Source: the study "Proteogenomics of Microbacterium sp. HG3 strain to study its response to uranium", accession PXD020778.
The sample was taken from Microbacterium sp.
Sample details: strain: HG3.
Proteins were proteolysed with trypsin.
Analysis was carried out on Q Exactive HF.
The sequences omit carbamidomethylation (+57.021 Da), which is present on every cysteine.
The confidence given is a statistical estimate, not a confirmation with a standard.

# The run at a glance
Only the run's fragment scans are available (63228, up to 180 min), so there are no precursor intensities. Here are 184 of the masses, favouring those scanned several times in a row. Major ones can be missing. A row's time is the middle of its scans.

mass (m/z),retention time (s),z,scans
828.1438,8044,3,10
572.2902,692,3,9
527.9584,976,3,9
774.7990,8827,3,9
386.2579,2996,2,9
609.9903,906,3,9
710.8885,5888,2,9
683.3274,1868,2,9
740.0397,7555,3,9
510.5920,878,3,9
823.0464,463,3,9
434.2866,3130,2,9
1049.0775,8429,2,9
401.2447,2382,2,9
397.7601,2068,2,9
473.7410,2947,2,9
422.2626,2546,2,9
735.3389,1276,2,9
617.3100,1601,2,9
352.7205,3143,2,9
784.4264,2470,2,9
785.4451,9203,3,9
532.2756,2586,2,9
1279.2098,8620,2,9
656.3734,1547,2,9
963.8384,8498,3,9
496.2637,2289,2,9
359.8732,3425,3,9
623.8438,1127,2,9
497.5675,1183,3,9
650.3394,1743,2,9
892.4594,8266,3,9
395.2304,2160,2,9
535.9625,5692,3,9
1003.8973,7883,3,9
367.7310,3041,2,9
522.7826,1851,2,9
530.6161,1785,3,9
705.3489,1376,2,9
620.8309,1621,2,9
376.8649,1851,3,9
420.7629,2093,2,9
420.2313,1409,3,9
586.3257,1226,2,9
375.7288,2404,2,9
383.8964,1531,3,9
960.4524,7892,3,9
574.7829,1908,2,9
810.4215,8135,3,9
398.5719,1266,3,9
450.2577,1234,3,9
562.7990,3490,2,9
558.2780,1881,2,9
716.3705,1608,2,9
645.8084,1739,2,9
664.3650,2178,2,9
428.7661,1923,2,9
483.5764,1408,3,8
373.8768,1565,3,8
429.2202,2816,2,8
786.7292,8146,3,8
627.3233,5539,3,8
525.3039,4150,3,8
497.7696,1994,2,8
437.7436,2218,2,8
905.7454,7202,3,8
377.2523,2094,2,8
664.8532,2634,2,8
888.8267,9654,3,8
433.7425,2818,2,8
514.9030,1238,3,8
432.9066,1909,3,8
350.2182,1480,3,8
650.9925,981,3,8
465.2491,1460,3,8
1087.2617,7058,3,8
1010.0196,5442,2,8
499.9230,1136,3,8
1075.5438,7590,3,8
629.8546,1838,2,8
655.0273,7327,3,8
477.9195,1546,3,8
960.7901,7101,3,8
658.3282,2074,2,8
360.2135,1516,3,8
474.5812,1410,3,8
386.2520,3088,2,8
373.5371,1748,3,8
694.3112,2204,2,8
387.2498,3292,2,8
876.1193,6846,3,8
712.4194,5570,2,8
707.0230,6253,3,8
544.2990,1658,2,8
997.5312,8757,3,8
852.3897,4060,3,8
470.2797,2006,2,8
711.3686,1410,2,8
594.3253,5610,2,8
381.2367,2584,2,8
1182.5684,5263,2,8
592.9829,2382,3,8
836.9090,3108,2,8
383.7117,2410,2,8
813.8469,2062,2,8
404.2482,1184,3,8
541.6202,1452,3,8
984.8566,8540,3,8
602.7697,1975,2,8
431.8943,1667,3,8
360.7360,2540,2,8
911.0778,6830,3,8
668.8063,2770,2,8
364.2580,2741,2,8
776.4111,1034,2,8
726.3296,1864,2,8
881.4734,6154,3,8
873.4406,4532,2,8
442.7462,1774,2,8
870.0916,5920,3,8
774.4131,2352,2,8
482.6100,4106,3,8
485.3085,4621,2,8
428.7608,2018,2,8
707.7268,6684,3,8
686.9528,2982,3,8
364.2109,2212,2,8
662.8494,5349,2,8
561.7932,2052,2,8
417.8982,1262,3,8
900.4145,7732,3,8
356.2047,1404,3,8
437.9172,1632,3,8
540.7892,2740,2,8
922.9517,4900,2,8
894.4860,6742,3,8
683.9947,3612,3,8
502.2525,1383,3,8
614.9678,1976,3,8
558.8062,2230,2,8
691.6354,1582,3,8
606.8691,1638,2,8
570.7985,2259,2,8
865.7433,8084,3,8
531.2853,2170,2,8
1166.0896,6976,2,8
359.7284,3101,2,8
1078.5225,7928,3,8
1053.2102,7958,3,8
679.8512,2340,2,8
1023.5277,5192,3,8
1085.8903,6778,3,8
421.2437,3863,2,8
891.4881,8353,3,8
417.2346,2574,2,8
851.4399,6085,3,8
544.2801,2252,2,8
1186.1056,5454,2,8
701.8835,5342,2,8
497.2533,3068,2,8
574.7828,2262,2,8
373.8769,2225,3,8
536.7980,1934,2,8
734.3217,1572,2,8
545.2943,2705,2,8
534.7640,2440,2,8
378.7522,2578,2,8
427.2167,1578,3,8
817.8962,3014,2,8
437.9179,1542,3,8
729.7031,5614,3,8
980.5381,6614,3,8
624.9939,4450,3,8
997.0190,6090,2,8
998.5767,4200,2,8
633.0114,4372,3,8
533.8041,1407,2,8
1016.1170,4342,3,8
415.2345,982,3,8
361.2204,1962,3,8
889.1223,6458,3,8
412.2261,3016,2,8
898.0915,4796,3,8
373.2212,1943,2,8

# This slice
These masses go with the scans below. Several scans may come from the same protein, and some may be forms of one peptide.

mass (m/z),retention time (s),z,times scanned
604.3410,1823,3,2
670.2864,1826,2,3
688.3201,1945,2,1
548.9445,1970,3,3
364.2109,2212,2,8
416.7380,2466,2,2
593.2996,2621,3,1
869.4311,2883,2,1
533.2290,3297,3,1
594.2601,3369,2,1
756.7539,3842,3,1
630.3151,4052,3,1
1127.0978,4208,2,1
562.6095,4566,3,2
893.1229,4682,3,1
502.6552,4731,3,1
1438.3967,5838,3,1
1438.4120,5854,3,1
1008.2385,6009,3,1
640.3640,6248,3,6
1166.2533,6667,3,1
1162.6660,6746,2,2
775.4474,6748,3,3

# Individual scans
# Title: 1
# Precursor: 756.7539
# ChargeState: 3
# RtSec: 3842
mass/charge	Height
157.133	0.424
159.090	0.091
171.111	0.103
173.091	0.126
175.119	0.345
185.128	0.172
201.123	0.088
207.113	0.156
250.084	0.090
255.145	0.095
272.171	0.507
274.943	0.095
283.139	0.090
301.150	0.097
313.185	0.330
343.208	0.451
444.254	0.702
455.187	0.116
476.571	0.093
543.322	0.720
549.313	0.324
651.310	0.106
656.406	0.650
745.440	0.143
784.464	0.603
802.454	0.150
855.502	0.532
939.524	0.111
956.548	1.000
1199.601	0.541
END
Interpretation: ALQVHPVGPGQDITAQLVTAPR
Confidence: 0.99
Other possibilities: none in contention
Peak identities: 543.32 y5, 444.25 y4, 656.41 y6, 784.46 y7, 1199.60 b12, 855.50 y8, 272.17 y2, 343.21 y3, 157.13 a2, 175.12 y1, 313.19 b3, 549.31 b5, 185.13 b2, 802.45 b8, 745.44 b7, 173.09 int TA, 939.52 y9-NH3, 301.15 int TAQ, 255.15 y2-NH3, 283.14 int PGQ, 201.12 int VT

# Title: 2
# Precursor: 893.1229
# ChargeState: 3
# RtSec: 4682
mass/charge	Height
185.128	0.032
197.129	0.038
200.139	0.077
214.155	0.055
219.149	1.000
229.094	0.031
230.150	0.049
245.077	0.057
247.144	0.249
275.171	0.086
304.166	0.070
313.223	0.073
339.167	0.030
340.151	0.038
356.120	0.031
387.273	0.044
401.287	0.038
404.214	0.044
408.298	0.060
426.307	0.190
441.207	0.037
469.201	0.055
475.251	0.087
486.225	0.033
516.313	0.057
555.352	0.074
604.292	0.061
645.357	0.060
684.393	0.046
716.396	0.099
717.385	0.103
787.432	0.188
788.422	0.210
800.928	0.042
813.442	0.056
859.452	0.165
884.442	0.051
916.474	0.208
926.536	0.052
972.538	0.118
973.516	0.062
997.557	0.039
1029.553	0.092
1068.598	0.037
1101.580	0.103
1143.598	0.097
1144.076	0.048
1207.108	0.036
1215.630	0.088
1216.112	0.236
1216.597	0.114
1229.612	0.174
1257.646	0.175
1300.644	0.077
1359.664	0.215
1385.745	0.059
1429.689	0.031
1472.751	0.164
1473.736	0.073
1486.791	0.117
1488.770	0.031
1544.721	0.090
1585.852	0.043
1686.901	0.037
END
Interpretation: FVGSGGNLEETVTKNNLEAAEEIVR picked at isotope +1
Confidence: 0.90
Other possibilities: none in contention
Peak identities: 219.15 a2, 247.14 b2, 916.47 y8, 787.43 y7, 1257.65 y11, 1486.79 y13, 716.40 y6, 1143.60 y10, 1029.55 y9, 304.17 b3, 645.36 y5, 1385.75 y12, 516.31 y4, 230.15 int TK, 387.27 y3, 1585.85 y14, 1686.90 y15, 1207.11 y23-NH3++, 229.09 int NN

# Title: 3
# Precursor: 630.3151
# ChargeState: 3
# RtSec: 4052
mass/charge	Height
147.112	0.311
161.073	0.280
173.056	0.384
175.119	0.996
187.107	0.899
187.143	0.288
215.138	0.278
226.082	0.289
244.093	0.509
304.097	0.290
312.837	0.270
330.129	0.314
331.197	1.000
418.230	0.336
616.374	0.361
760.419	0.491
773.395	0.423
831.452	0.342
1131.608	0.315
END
Interpretation: QDLGMDVDALADKVSPSK
Confidence: 0.90
Other possibilities: none in contention
Peak identities: 331.20 y3, 244.09 b2, 760.42 y7, 831.45 y8, 418.23 y4, 330.13 int DVD, 147.11 y1, 304.10 int GMD, 226.08 b2-H2O

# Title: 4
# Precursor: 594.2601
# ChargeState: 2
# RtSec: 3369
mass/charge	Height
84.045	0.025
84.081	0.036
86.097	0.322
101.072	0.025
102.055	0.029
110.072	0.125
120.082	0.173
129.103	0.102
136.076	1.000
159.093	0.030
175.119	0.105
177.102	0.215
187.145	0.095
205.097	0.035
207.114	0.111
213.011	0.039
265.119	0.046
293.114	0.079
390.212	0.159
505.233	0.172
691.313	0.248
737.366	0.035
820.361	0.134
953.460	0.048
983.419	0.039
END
Interpretation: GFYEWDASGR
Confidence: 0.99
Other possibilities: none in contention
Peak identities: 136.08 imm. Y, 691.31 y6, 177.10 a2, 120.08 imm. F, 505.23 y5, 390.21 y4, 820.36 y7, 175.12 y1, 293.11 int YE, 265.12 int YE-CO, 983.42 y8, 205.10 b2, 159.09 imm. W, 102.06 imm. E, 84.05 imm. E-H2O

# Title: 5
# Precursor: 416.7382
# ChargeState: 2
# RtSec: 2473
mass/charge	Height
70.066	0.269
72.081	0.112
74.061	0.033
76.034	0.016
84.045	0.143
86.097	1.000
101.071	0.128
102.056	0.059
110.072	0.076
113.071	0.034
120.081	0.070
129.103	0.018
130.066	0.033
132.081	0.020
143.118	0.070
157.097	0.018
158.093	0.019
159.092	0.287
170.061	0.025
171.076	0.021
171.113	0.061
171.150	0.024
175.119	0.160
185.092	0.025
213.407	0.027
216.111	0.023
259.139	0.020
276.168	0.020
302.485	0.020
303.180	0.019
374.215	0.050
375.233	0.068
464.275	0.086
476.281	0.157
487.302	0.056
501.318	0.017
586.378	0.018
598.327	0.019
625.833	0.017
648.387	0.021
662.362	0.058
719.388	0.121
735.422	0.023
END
Interpretation: LGWTVTR
Confidence: 0.99
Other possibilities: none in contention
Peak identities: 86.10 imm. L/I, 159.09 imm. W, 175.12 y1, 476.28 y4, 719.39 y6, 72.08 imm. V, 143.12 a2, 375.23 y3, 171.11 b2, 662.36 y5, 74.06 imm. T, 259.14 y2-NH3, 276.17 y2, 158.09 y1-NH3

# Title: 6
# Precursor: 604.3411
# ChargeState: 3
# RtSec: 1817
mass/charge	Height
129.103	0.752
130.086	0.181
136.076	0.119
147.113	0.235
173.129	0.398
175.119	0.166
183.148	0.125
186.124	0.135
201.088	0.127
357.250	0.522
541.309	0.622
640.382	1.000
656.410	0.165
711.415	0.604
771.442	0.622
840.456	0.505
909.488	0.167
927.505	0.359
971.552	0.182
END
Interpretation: ARELAVAESLDNGKPIK
Confidence: 0.99
Other possibilities: none in contention
Peak identities: 640.38 b6, 129.10 y1-H2O, 541.31 b5, 771.44 y7, 711.42 b7, 357.25 y3, 840.46 b8, 147.11 y1, 971.55 y9, 130.09 y1-NH3, 909.49 b9-H2O, 656.41 y6, 186.12 int GK, 201.09 int AE

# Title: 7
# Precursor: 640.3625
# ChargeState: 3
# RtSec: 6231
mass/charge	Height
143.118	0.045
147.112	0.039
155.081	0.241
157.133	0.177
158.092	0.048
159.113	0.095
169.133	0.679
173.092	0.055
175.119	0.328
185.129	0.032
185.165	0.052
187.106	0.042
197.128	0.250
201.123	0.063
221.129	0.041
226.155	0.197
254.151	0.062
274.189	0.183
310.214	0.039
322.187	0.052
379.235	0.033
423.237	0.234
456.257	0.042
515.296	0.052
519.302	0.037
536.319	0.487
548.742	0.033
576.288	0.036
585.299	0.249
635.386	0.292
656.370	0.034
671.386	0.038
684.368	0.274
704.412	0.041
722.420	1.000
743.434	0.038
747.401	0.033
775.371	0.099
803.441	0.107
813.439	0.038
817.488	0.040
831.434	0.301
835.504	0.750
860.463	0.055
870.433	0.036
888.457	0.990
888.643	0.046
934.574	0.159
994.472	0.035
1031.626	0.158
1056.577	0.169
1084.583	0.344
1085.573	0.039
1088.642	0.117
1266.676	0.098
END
Interpretation: IARDEVFGPVLSVLTFR
Confidence: 0.99
Other possibilities: none in contention
Peak identities: 722.42 y6, 888.46 b8, 835.50 y7, 169.13 int PV-CO, 536.32 y4, 1084.58 b10, 175.12 y1, 831.43 b7, 635.39 y5, 684.37 b6, 197.13 int PV, 585.30 b5, 155.08 int GP, 423.24 y3, 157.13 a2, 1056.58 a10, 934.57 y8, 1031.63 y9, 1088.64 y10, 803.44 a7, 1266.68 b12-H2O, 159.11 int SV-CO, 201.12 int LS, 254.15 int GPV, 860.46 a8, 322.19 y2, 158.09 y1-NH3, 456.26 b4, 187.11 int SV, 704.41 y6-H2O, 817.49 y7-H2O, 310.21 int PVL, 656.37 a6, 185.13 b2

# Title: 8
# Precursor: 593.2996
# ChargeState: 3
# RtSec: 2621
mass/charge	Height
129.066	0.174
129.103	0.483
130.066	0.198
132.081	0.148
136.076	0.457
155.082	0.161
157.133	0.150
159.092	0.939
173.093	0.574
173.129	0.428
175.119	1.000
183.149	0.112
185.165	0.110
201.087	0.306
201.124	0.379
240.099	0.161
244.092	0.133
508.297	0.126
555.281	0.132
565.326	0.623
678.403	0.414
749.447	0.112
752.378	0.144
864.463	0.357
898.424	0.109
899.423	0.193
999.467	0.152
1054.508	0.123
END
Interpretation: QQSEEALQDALGPVHR
Confidence: 0.90
Other possibilities: none in contention
Peak identities: 175.12 y1, 565.33 y5, 678.40 y6, 864.46 y8, 240.10 b2-NH3, 752.38 y14-H2O++, 508.30 y4, 749.45 y7

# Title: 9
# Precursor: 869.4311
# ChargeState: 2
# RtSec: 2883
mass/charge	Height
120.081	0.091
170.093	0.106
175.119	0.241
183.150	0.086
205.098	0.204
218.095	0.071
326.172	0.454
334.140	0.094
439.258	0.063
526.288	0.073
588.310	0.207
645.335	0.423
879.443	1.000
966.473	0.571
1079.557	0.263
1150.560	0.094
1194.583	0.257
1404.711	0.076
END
Interpretation: FGEPLDLSPHGPATSGR
Confidence: 0.85
Other possibilities: FGEPIDLSPHGPATSGR (0.10)
Peak identities, taking the likeliest candidate: 879.44 y9, 966.47 y10, 326.17 int PLD, 645.34 y7, 1079.56 y11, 1194.58 y12, 175.12 y1, 588.31 y6, 205.10 b2, 334.14 b3, 1150.56 b11, 120.08 imm. F, 1404.71 y14, 526.29 int PLDLS, 439.26 int PLDL

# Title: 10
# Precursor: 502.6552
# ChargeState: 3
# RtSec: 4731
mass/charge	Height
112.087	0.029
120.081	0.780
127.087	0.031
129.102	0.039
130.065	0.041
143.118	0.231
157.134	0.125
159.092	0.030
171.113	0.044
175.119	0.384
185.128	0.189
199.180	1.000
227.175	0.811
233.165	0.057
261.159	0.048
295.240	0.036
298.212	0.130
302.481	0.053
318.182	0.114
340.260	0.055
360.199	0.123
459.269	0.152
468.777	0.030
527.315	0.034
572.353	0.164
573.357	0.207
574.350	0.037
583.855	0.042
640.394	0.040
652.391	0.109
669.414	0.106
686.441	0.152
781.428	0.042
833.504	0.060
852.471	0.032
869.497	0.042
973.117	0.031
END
Interpretation: LLILALAEPQLRR
Confidence: 0.99
Other possibilities: none in contention
Peak identities: 199.18 a2, 227.18 b2, 175.12 y1, 185.13 int LA, 298.21 int ILA, 157.13 int LA-CO, 652.39 y5-NH3, 669.41 y5, 340.26 b3, 869.50 y7, 583.86 y10++, 781.43 y6-NH3, 640.39 y11++, 527.32 y9++, 852.47 y7-NH3, 112.09 imm. R-NH3
Probably mixed in: GLFLLVGQR (2+), giving 171.11 b2, 318.18 b3, 360.20 y3, 459.27 y4, 572.35 y5

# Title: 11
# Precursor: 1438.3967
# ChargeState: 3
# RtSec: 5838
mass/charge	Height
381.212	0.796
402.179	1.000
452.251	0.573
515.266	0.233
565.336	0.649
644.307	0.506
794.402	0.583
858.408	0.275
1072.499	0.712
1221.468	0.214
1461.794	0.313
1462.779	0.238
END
Interpretation: THYLEVDVDGDRTEIPELQGLTRPDLVLLNDNDLAYAK picked at isotope +2
Confidence: 0.45
Other possibilities: THYLEVDVDGDRTEIPELQGLTRPDLVLLN[+0.9840]DNDLAYAK picked at isotope +1 (0.25); THYLEVDVDGDRTEIPELQGLTRPDLVLLNDN[+0.9840]DLAYAK picked at isotope +1 (0.10); THYLEVDVDGDRTEIPELQ[+0.9840]GLTRPDLVLLNDNDLAYAK picked at isotope +1 (0.10)
Peak identities, taking the likeliest candidate: 402.18 b3, 381.21 y3, 1072.50 b9, 565.34 y5, 794.40 y7, 452.25 y4, 644.31 b5, 1461.79 y13, 858.41 b7, 515.27 b4

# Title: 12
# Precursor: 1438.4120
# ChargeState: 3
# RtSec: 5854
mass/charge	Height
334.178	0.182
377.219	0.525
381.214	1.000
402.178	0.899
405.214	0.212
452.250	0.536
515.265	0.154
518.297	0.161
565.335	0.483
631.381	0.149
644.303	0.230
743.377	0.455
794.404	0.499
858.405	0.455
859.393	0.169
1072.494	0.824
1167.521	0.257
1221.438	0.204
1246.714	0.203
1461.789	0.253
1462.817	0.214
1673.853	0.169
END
Interpretation: THYLEVDVDGDRTEIPELQGLTRPDLVLLNDNDLAYAK picked at isotope +2
Confidence: 0.85
Other possibilities: none in contention
Peak identities: 381.21 y3, 402.18 b3, 1072.49 b9, 452.25 y4, 794.40 y7, 565.34 y5, 858.41 b7, 743.38 b6, 1461.79 y13, 644.30 b5, 515.27 b4

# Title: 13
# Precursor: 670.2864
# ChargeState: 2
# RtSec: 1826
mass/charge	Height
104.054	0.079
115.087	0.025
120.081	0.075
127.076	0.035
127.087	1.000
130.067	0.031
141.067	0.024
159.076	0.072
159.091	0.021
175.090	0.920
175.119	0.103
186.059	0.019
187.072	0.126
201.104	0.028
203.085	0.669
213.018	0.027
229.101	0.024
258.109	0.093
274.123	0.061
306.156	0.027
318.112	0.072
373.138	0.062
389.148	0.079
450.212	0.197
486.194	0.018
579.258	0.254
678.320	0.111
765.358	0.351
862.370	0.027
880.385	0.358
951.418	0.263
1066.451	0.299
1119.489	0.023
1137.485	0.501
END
Interpretation: AMADADSVEGSMR
Confidence: 0.99
Other possibilities: none in contention
Peak identities: 175.09 a2, 203.09 b2, 1137.49 y11, 880.39 y8, 765.36 y7, 1066.45 y10, 951.42 y9, 579.26 y5, 450.21 y4, 187.07 int AD, 678.32 y6, 175.12 y1, 258.11 int ADA, 389.15 b4, 104.05 imm. M, 318.11 int MAD, 159.08 int AD-CO, 373.14 int ADAD, 274.12 b3, 862.37 y8-H2O, 306.16 y2, 1119.49 y11-H2O

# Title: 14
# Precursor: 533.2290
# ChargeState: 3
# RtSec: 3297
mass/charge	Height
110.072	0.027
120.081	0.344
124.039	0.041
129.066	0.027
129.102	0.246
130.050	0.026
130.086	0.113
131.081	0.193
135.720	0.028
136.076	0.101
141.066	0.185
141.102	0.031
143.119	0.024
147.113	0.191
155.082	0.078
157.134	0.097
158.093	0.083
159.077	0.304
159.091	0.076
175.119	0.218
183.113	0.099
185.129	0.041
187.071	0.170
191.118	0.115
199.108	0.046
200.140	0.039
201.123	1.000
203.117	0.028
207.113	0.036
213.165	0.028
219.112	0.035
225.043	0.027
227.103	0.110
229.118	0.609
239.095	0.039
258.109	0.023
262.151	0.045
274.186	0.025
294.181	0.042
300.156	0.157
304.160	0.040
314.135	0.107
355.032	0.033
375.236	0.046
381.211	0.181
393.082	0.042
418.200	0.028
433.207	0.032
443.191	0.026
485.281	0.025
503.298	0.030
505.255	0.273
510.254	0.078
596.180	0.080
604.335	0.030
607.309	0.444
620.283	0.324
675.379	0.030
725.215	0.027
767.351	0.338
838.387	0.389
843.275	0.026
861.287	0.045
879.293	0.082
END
Interpretation: no peptide assigned

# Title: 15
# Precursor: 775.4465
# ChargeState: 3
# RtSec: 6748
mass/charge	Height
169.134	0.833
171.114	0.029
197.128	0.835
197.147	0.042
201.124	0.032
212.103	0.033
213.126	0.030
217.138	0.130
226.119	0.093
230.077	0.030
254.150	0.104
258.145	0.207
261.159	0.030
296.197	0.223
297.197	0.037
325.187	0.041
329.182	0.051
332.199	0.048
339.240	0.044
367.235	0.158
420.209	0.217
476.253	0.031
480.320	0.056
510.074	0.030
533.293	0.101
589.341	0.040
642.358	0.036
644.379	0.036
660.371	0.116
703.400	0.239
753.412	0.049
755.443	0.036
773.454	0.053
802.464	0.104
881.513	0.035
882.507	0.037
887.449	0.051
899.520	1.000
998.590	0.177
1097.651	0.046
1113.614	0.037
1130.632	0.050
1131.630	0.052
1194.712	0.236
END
Interpretation: TGVAFLALQTGAPVVPVGLIGTDK
Confidence: 0.99
Other possibilities: none in contention
Peak identities: 899.52 y9, 197.13 int PV, 169.13 int PV-CO, 703.40 y7, 1194.71 y12, 296.20 int PVV, 420.21 y4, 258.15 b3, 998.59 y10, 367.24 int APVV, 660.37 b7, 254.15 int PVG, 802.46 y8, 533.29 y5, 226.12 int GAP, 480.32 int PVGLI, 773.45 b8, 1131.63 b12 iso1, 329.18 b4, 1130.63 b12, 332.20 int AFL, 1097.65 y11, 325.19 int GAPV, 589.34 b6, 642.36 b7-H2O, 755.44 b8-H2O, 881.51 y9-H2O, 476.25 b5, 261.16 int FL, 171.11 int VA

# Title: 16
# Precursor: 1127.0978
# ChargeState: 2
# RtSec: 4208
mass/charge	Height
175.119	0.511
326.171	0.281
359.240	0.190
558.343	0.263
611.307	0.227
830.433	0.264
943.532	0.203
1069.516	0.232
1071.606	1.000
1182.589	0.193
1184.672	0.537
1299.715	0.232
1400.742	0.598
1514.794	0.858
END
Interpretation: LGDPLDKNTDIGAINSAAQLAR
Confidence: 0.99
Other possibilities: none in contention
Peak identities: 1071.61 y11, 1514.79 y15, 1400.74 y14, 1184.67 y12, 175.12 y1, 326.17 int DPL, 830.43 y8, 558.34 y5, 1069.52 b10, 1299.72 y13, 611.31 b6, 943.53 y9, 1182.59 b11, 359.24 y3

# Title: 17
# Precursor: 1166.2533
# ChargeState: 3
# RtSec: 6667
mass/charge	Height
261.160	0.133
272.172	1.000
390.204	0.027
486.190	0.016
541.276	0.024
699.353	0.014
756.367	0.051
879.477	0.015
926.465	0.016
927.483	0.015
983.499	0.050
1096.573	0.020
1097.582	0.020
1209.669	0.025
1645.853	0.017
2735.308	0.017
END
Interpretation: no peptide assigned
Seems to contain ions of: FLETGDTLTDDDLAAISAHDAILLGAVGGTPGDPR (3+), giving 261.16 b2, 272.17 y2, 390.20 b3, 541.28 y5, 756.37 y8, 926.47 y10, 1096.57 y12

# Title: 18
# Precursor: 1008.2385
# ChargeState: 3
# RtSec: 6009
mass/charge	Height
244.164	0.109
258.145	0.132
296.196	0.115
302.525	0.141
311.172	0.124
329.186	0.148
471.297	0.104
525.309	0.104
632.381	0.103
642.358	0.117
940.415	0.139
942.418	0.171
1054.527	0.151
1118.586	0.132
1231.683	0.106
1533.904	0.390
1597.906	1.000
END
Relative to scan 15, the neutral mass is about 698.38 Da heavier. Recurring here: that scan's b3 and b4. Moved by the same mass: scan 15's y4 to 1118.59 (y11 here), y5 to 1231.68 (y12 here), y9 to 1597.91 (y16 here).
Interpretation: TGVAFLALQTGAPVVPVGLIGTDKVM[+15.9949]PVGAK
Confidence: 0.60
Other possibilities: none in contention
Peak identities: 1597.91 y16, 1533.90 y16-CH4SO, 329.19 b4, 258.15 b3, 1118.59 y11, 311.17 b4-H2O, 642.36 b7-H2O, 296.20 int PVV, 1231.68 y12, 471.30 y5

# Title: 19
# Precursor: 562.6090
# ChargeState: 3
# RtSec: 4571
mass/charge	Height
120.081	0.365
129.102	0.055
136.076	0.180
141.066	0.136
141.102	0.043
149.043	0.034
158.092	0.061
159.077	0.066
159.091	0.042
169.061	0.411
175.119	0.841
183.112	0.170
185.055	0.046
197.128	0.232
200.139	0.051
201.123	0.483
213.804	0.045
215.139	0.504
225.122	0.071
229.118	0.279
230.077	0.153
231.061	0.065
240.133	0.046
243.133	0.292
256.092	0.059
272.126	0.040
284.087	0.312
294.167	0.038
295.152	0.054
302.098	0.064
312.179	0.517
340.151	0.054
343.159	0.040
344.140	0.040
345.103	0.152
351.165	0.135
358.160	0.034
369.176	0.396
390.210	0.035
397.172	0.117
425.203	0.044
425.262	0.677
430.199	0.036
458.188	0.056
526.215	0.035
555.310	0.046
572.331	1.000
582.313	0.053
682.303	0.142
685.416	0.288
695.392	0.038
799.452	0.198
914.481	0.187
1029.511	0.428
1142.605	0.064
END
Interpretation: EGDLELDDNLFLHR
Confidence: 0.99
Other possibilities: none in contention
Peak identities: 572.33 y4, 175.12 y1, 425.26 y3, 312.18 y2, 215.14 int LE-CO, 201.12 int DL-CO, 1029.51 y8, 169.06 b2-H2O, 120.08 imm. F, 284.09 b3-H2O, 243.13 int LE, 685.42 y5, 229.12 int DL, 799.45 y6, 914.48 y7, 230.08 int DN, 345.10 int DDN, 397.17 b4-H2O, 225.12 int LE-H2O, 159.08 a2, 231.06 int DD, 302.10 b3, 1142.61 y9, 158.09 y1-NH3, 458.19 int LDDN, 340.15 int DLE-H2O, 295.15 y2-NH3, 555.31 y4-NH3, 343.16 int DNL, 294.17 y2-H2O, 526.22 b5-H2O, 358.16 int DLE

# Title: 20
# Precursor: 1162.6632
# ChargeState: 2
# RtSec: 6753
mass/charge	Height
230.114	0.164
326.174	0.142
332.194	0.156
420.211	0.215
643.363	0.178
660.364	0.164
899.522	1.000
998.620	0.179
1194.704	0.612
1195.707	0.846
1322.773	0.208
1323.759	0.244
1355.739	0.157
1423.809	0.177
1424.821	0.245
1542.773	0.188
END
Same neutral mass as scan 15, in a different charge state and at about the same time. Shared peaks include scan 15's b7, y4, y9 and y12.
Interpretation: TGVAFLALQTGAPVVPVGLIGTDK
Confidence: 0.90
Other possibilities: none in contention
Peak identities: 899.52 y9, 1195.71 y12 iso1, 1194.70 y12, 1424.82 y15 iso1, 420.21 y4, 1322.77 y14, 1423.81 y15, 230.11 int QT, 660.36 b7, 332.19 int AFL

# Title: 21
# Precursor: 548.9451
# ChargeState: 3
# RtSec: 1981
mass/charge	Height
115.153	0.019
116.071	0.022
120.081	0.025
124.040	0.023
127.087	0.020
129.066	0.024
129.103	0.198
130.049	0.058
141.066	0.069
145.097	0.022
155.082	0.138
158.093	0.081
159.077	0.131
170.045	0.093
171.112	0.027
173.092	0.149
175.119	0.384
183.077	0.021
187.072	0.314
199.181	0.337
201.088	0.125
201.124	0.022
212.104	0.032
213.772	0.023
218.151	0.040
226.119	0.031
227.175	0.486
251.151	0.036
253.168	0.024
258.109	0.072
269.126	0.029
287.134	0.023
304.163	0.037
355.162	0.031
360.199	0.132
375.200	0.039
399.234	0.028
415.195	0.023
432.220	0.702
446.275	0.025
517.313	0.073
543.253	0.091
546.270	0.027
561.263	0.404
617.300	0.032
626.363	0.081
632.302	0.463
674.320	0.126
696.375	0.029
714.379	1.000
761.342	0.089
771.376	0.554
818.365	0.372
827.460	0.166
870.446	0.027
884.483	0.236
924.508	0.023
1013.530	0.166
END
Interpretation: IRELSDIGEAEGAER
Confidence: 0.99
Other possibilities: none in contention
Peak identities: 714.38 b6, 432.22 y4, 632.30 y6, 561.26 y5, 175.12 y1, 818.37 y8, 187.07 int GE, 884.48 b8, 1013.53 b9, 827.46 b7, 173.09 int EA-CO, 159.08 int GE-CO, 201.09 int EA, 543.25 y5-H2O, 761.34 y7, 158.09 y1-NH3, 258.11 int GEA, 375.20 y3, 304.16 y2, 696.38 b6-H2O, 399.23 b3, 171.11 int IG, 253.17 b2-NH3, 129.07 int GA, 287.13 y2-NH3, 415.20 y4-NH3, 201.12 int LS, 183.08 int EA-H2O, 127.09 b2-NH3++
Probably mixed in: LIVPGAADQGR (2+), giving 227.18 b2, 360.20 y3, 617.30 y6, 674.32 y7, 771.38 y8, 870.45 y9

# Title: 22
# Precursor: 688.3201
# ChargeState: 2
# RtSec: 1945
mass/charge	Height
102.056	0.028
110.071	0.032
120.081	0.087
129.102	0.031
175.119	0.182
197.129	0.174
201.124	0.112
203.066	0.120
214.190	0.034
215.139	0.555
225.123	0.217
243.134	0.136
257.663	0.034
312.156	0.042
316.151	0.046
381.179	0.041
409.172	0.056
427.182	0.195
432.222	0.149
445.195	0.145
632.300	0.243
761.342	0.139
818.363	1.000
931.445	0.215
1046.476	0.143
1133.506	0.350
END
Compared with scan 21, this peptide measures about 269.19 Da lighter. Recurring here: that scan's y1, y4, y6, y7 and y8. Moved by the same mass: scan 21's b6 to 445.20 (b4 here).
Interpretation: ELSDIGEAEGAER
Confidence: 0.99
Other possibilities: none in contention
Peak identities: 818.36 y8, 215.14 a2, 1133.51 y11, 632.30 y6, 225.12 b2-H2O, 931.45 y9, 427.18 b4-H2O, 175.12 y1, 432.22 y4, 445.20 b4, 1046.48 y10, 761.34 y7, 243.13 b2, 203.07 int SD, 201.12 int LS, 316.15 int LSD, 312.16 b3-H2O, 381.18 y7++, 102.06 a1

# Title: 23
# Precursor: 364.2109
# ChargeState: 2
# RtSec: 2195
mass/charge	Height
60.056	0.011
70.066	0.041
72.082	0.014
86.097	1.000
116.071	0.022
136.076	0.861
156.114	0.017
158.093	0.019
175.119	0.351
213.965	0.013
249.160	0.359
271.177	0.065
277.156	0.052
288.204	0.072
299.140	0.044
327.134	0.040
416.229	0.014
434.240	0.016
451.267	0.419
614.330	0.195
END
Interpretation: no reliable match

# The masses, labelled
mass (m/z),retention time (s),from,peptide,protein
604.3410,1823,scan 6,ARELAVAESLDNGKPIK,Aldehyde dehydrogenase family protein (A0ACD4BA85)
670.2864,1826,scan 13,AMADADSVEGSMR,-
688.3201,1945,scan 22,ELSDIGEAEGAER,Aldehyde dehydrogenase family protein (A0ACD4BA85)
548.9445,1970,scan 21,IRELSDIGEAEGAER,Aldehyde dehydrogenase family protein (A0ACD4BA85)
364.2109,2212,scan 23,no label,-
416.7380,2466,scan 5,LGWTVTR,FHA domain-containing protein (A0AAD3X150)
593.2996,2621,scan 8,QQSEEALQDALGPVHR,-
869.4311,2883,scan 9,FGEPLDLSPHGPATSGR,1-acyl-sn-glycerol-3-phosphate acyltransferase (A0ACD4B290)
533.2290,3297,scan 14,no label,-
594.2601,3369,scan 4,GFYEWDASGR,-
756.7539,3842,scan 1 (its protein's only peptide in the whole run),ALQVHPVGPGQDITAQLVTAPR,Helix-turn-helix domain-containing protein (A0ACD4BAV1) (rests on one peptide)
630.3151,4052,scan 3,QDLGMDVDALADKVSPSK,-
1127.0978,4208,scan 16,LGDPLDKNTDIGAINSAAQLAR,Aldehyde dehydrogenase family protein (A0ACD4BA85)
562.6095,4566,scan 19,EGDLELDDNLFLHR,FHA domain-containing protein (A0AAD3X150)
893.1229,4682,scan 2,FVGSGGNLEETVTKNNLEAAEEIVR picked at isotope +1,Ribonuclease E (A0A4Y4B779)
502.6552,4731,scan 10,LLILALAEPQLRR,FHA domain-containing protein (A0AAD3X150)
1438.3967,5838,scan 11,THYLEVDVDGDRTEIPELQGLTRPDLVLLNDNDLAYAK picked at isotope +2 (uncertain),-
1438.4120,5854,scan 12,THYLEVDVDGDRTEIPELQGLTRPDLVLLNDNDLAYAK picked at isotope +2,-
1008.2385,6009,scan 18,TGVAFLALQTGAPVVPVGLIGTDKVM[+15.9949]PVGAK (uncertain),"1-acyl-sn-glycerol-3-phosphate acyltransferase (A0ACD4B290), if the peptide is right"
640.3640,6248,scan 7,IARDEVFGPVLSVLTFR,Aldehyde dehydrogenase family protein (A0ACD4BA85)
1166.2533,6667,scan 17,no label,-
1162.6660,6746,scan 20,TGVAFLALQTGAPVVPVGLIGTDK,1-acyl-sn-glycerol-3-phosphate acyltransferase (A0ACD4B290)
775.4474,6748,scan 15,TGVAFLALQTGAPVVPVGLIGTDK,1-acyl-sn-glycerol-3-phosphate acyltransferase (A0ACD4B290)

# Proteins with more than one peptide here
- Scans 5, 10 and 19: 3 peptides of FHA domain-containing protein (F6W70_12145, A0AAD3X150, Microbacterium maritypicum). These scans cover residues 32-45, 142-154 and 172-178 of its 245 residues.
- Scans 6, 7, 16, 21 and 22: 5 peptides of Aldehyde dehydrogenase family protein (NMQ05_07535, A0ACD4BA85, Microbacterium maritypicum). These scans cover residues 98-114, 320-356 and 384-400 of its 480 residues.
- Scans 9, 15 and 20: 2 peptides of 1-acyl-sn-glycerol-3-phosphate acyltransferase (NMQ05_10675, A0ACD4B290, Microbacterium maritypicum). These scans cover residues 161-184 and 203-219 of its 265 residues. Scan 18 may belong here too.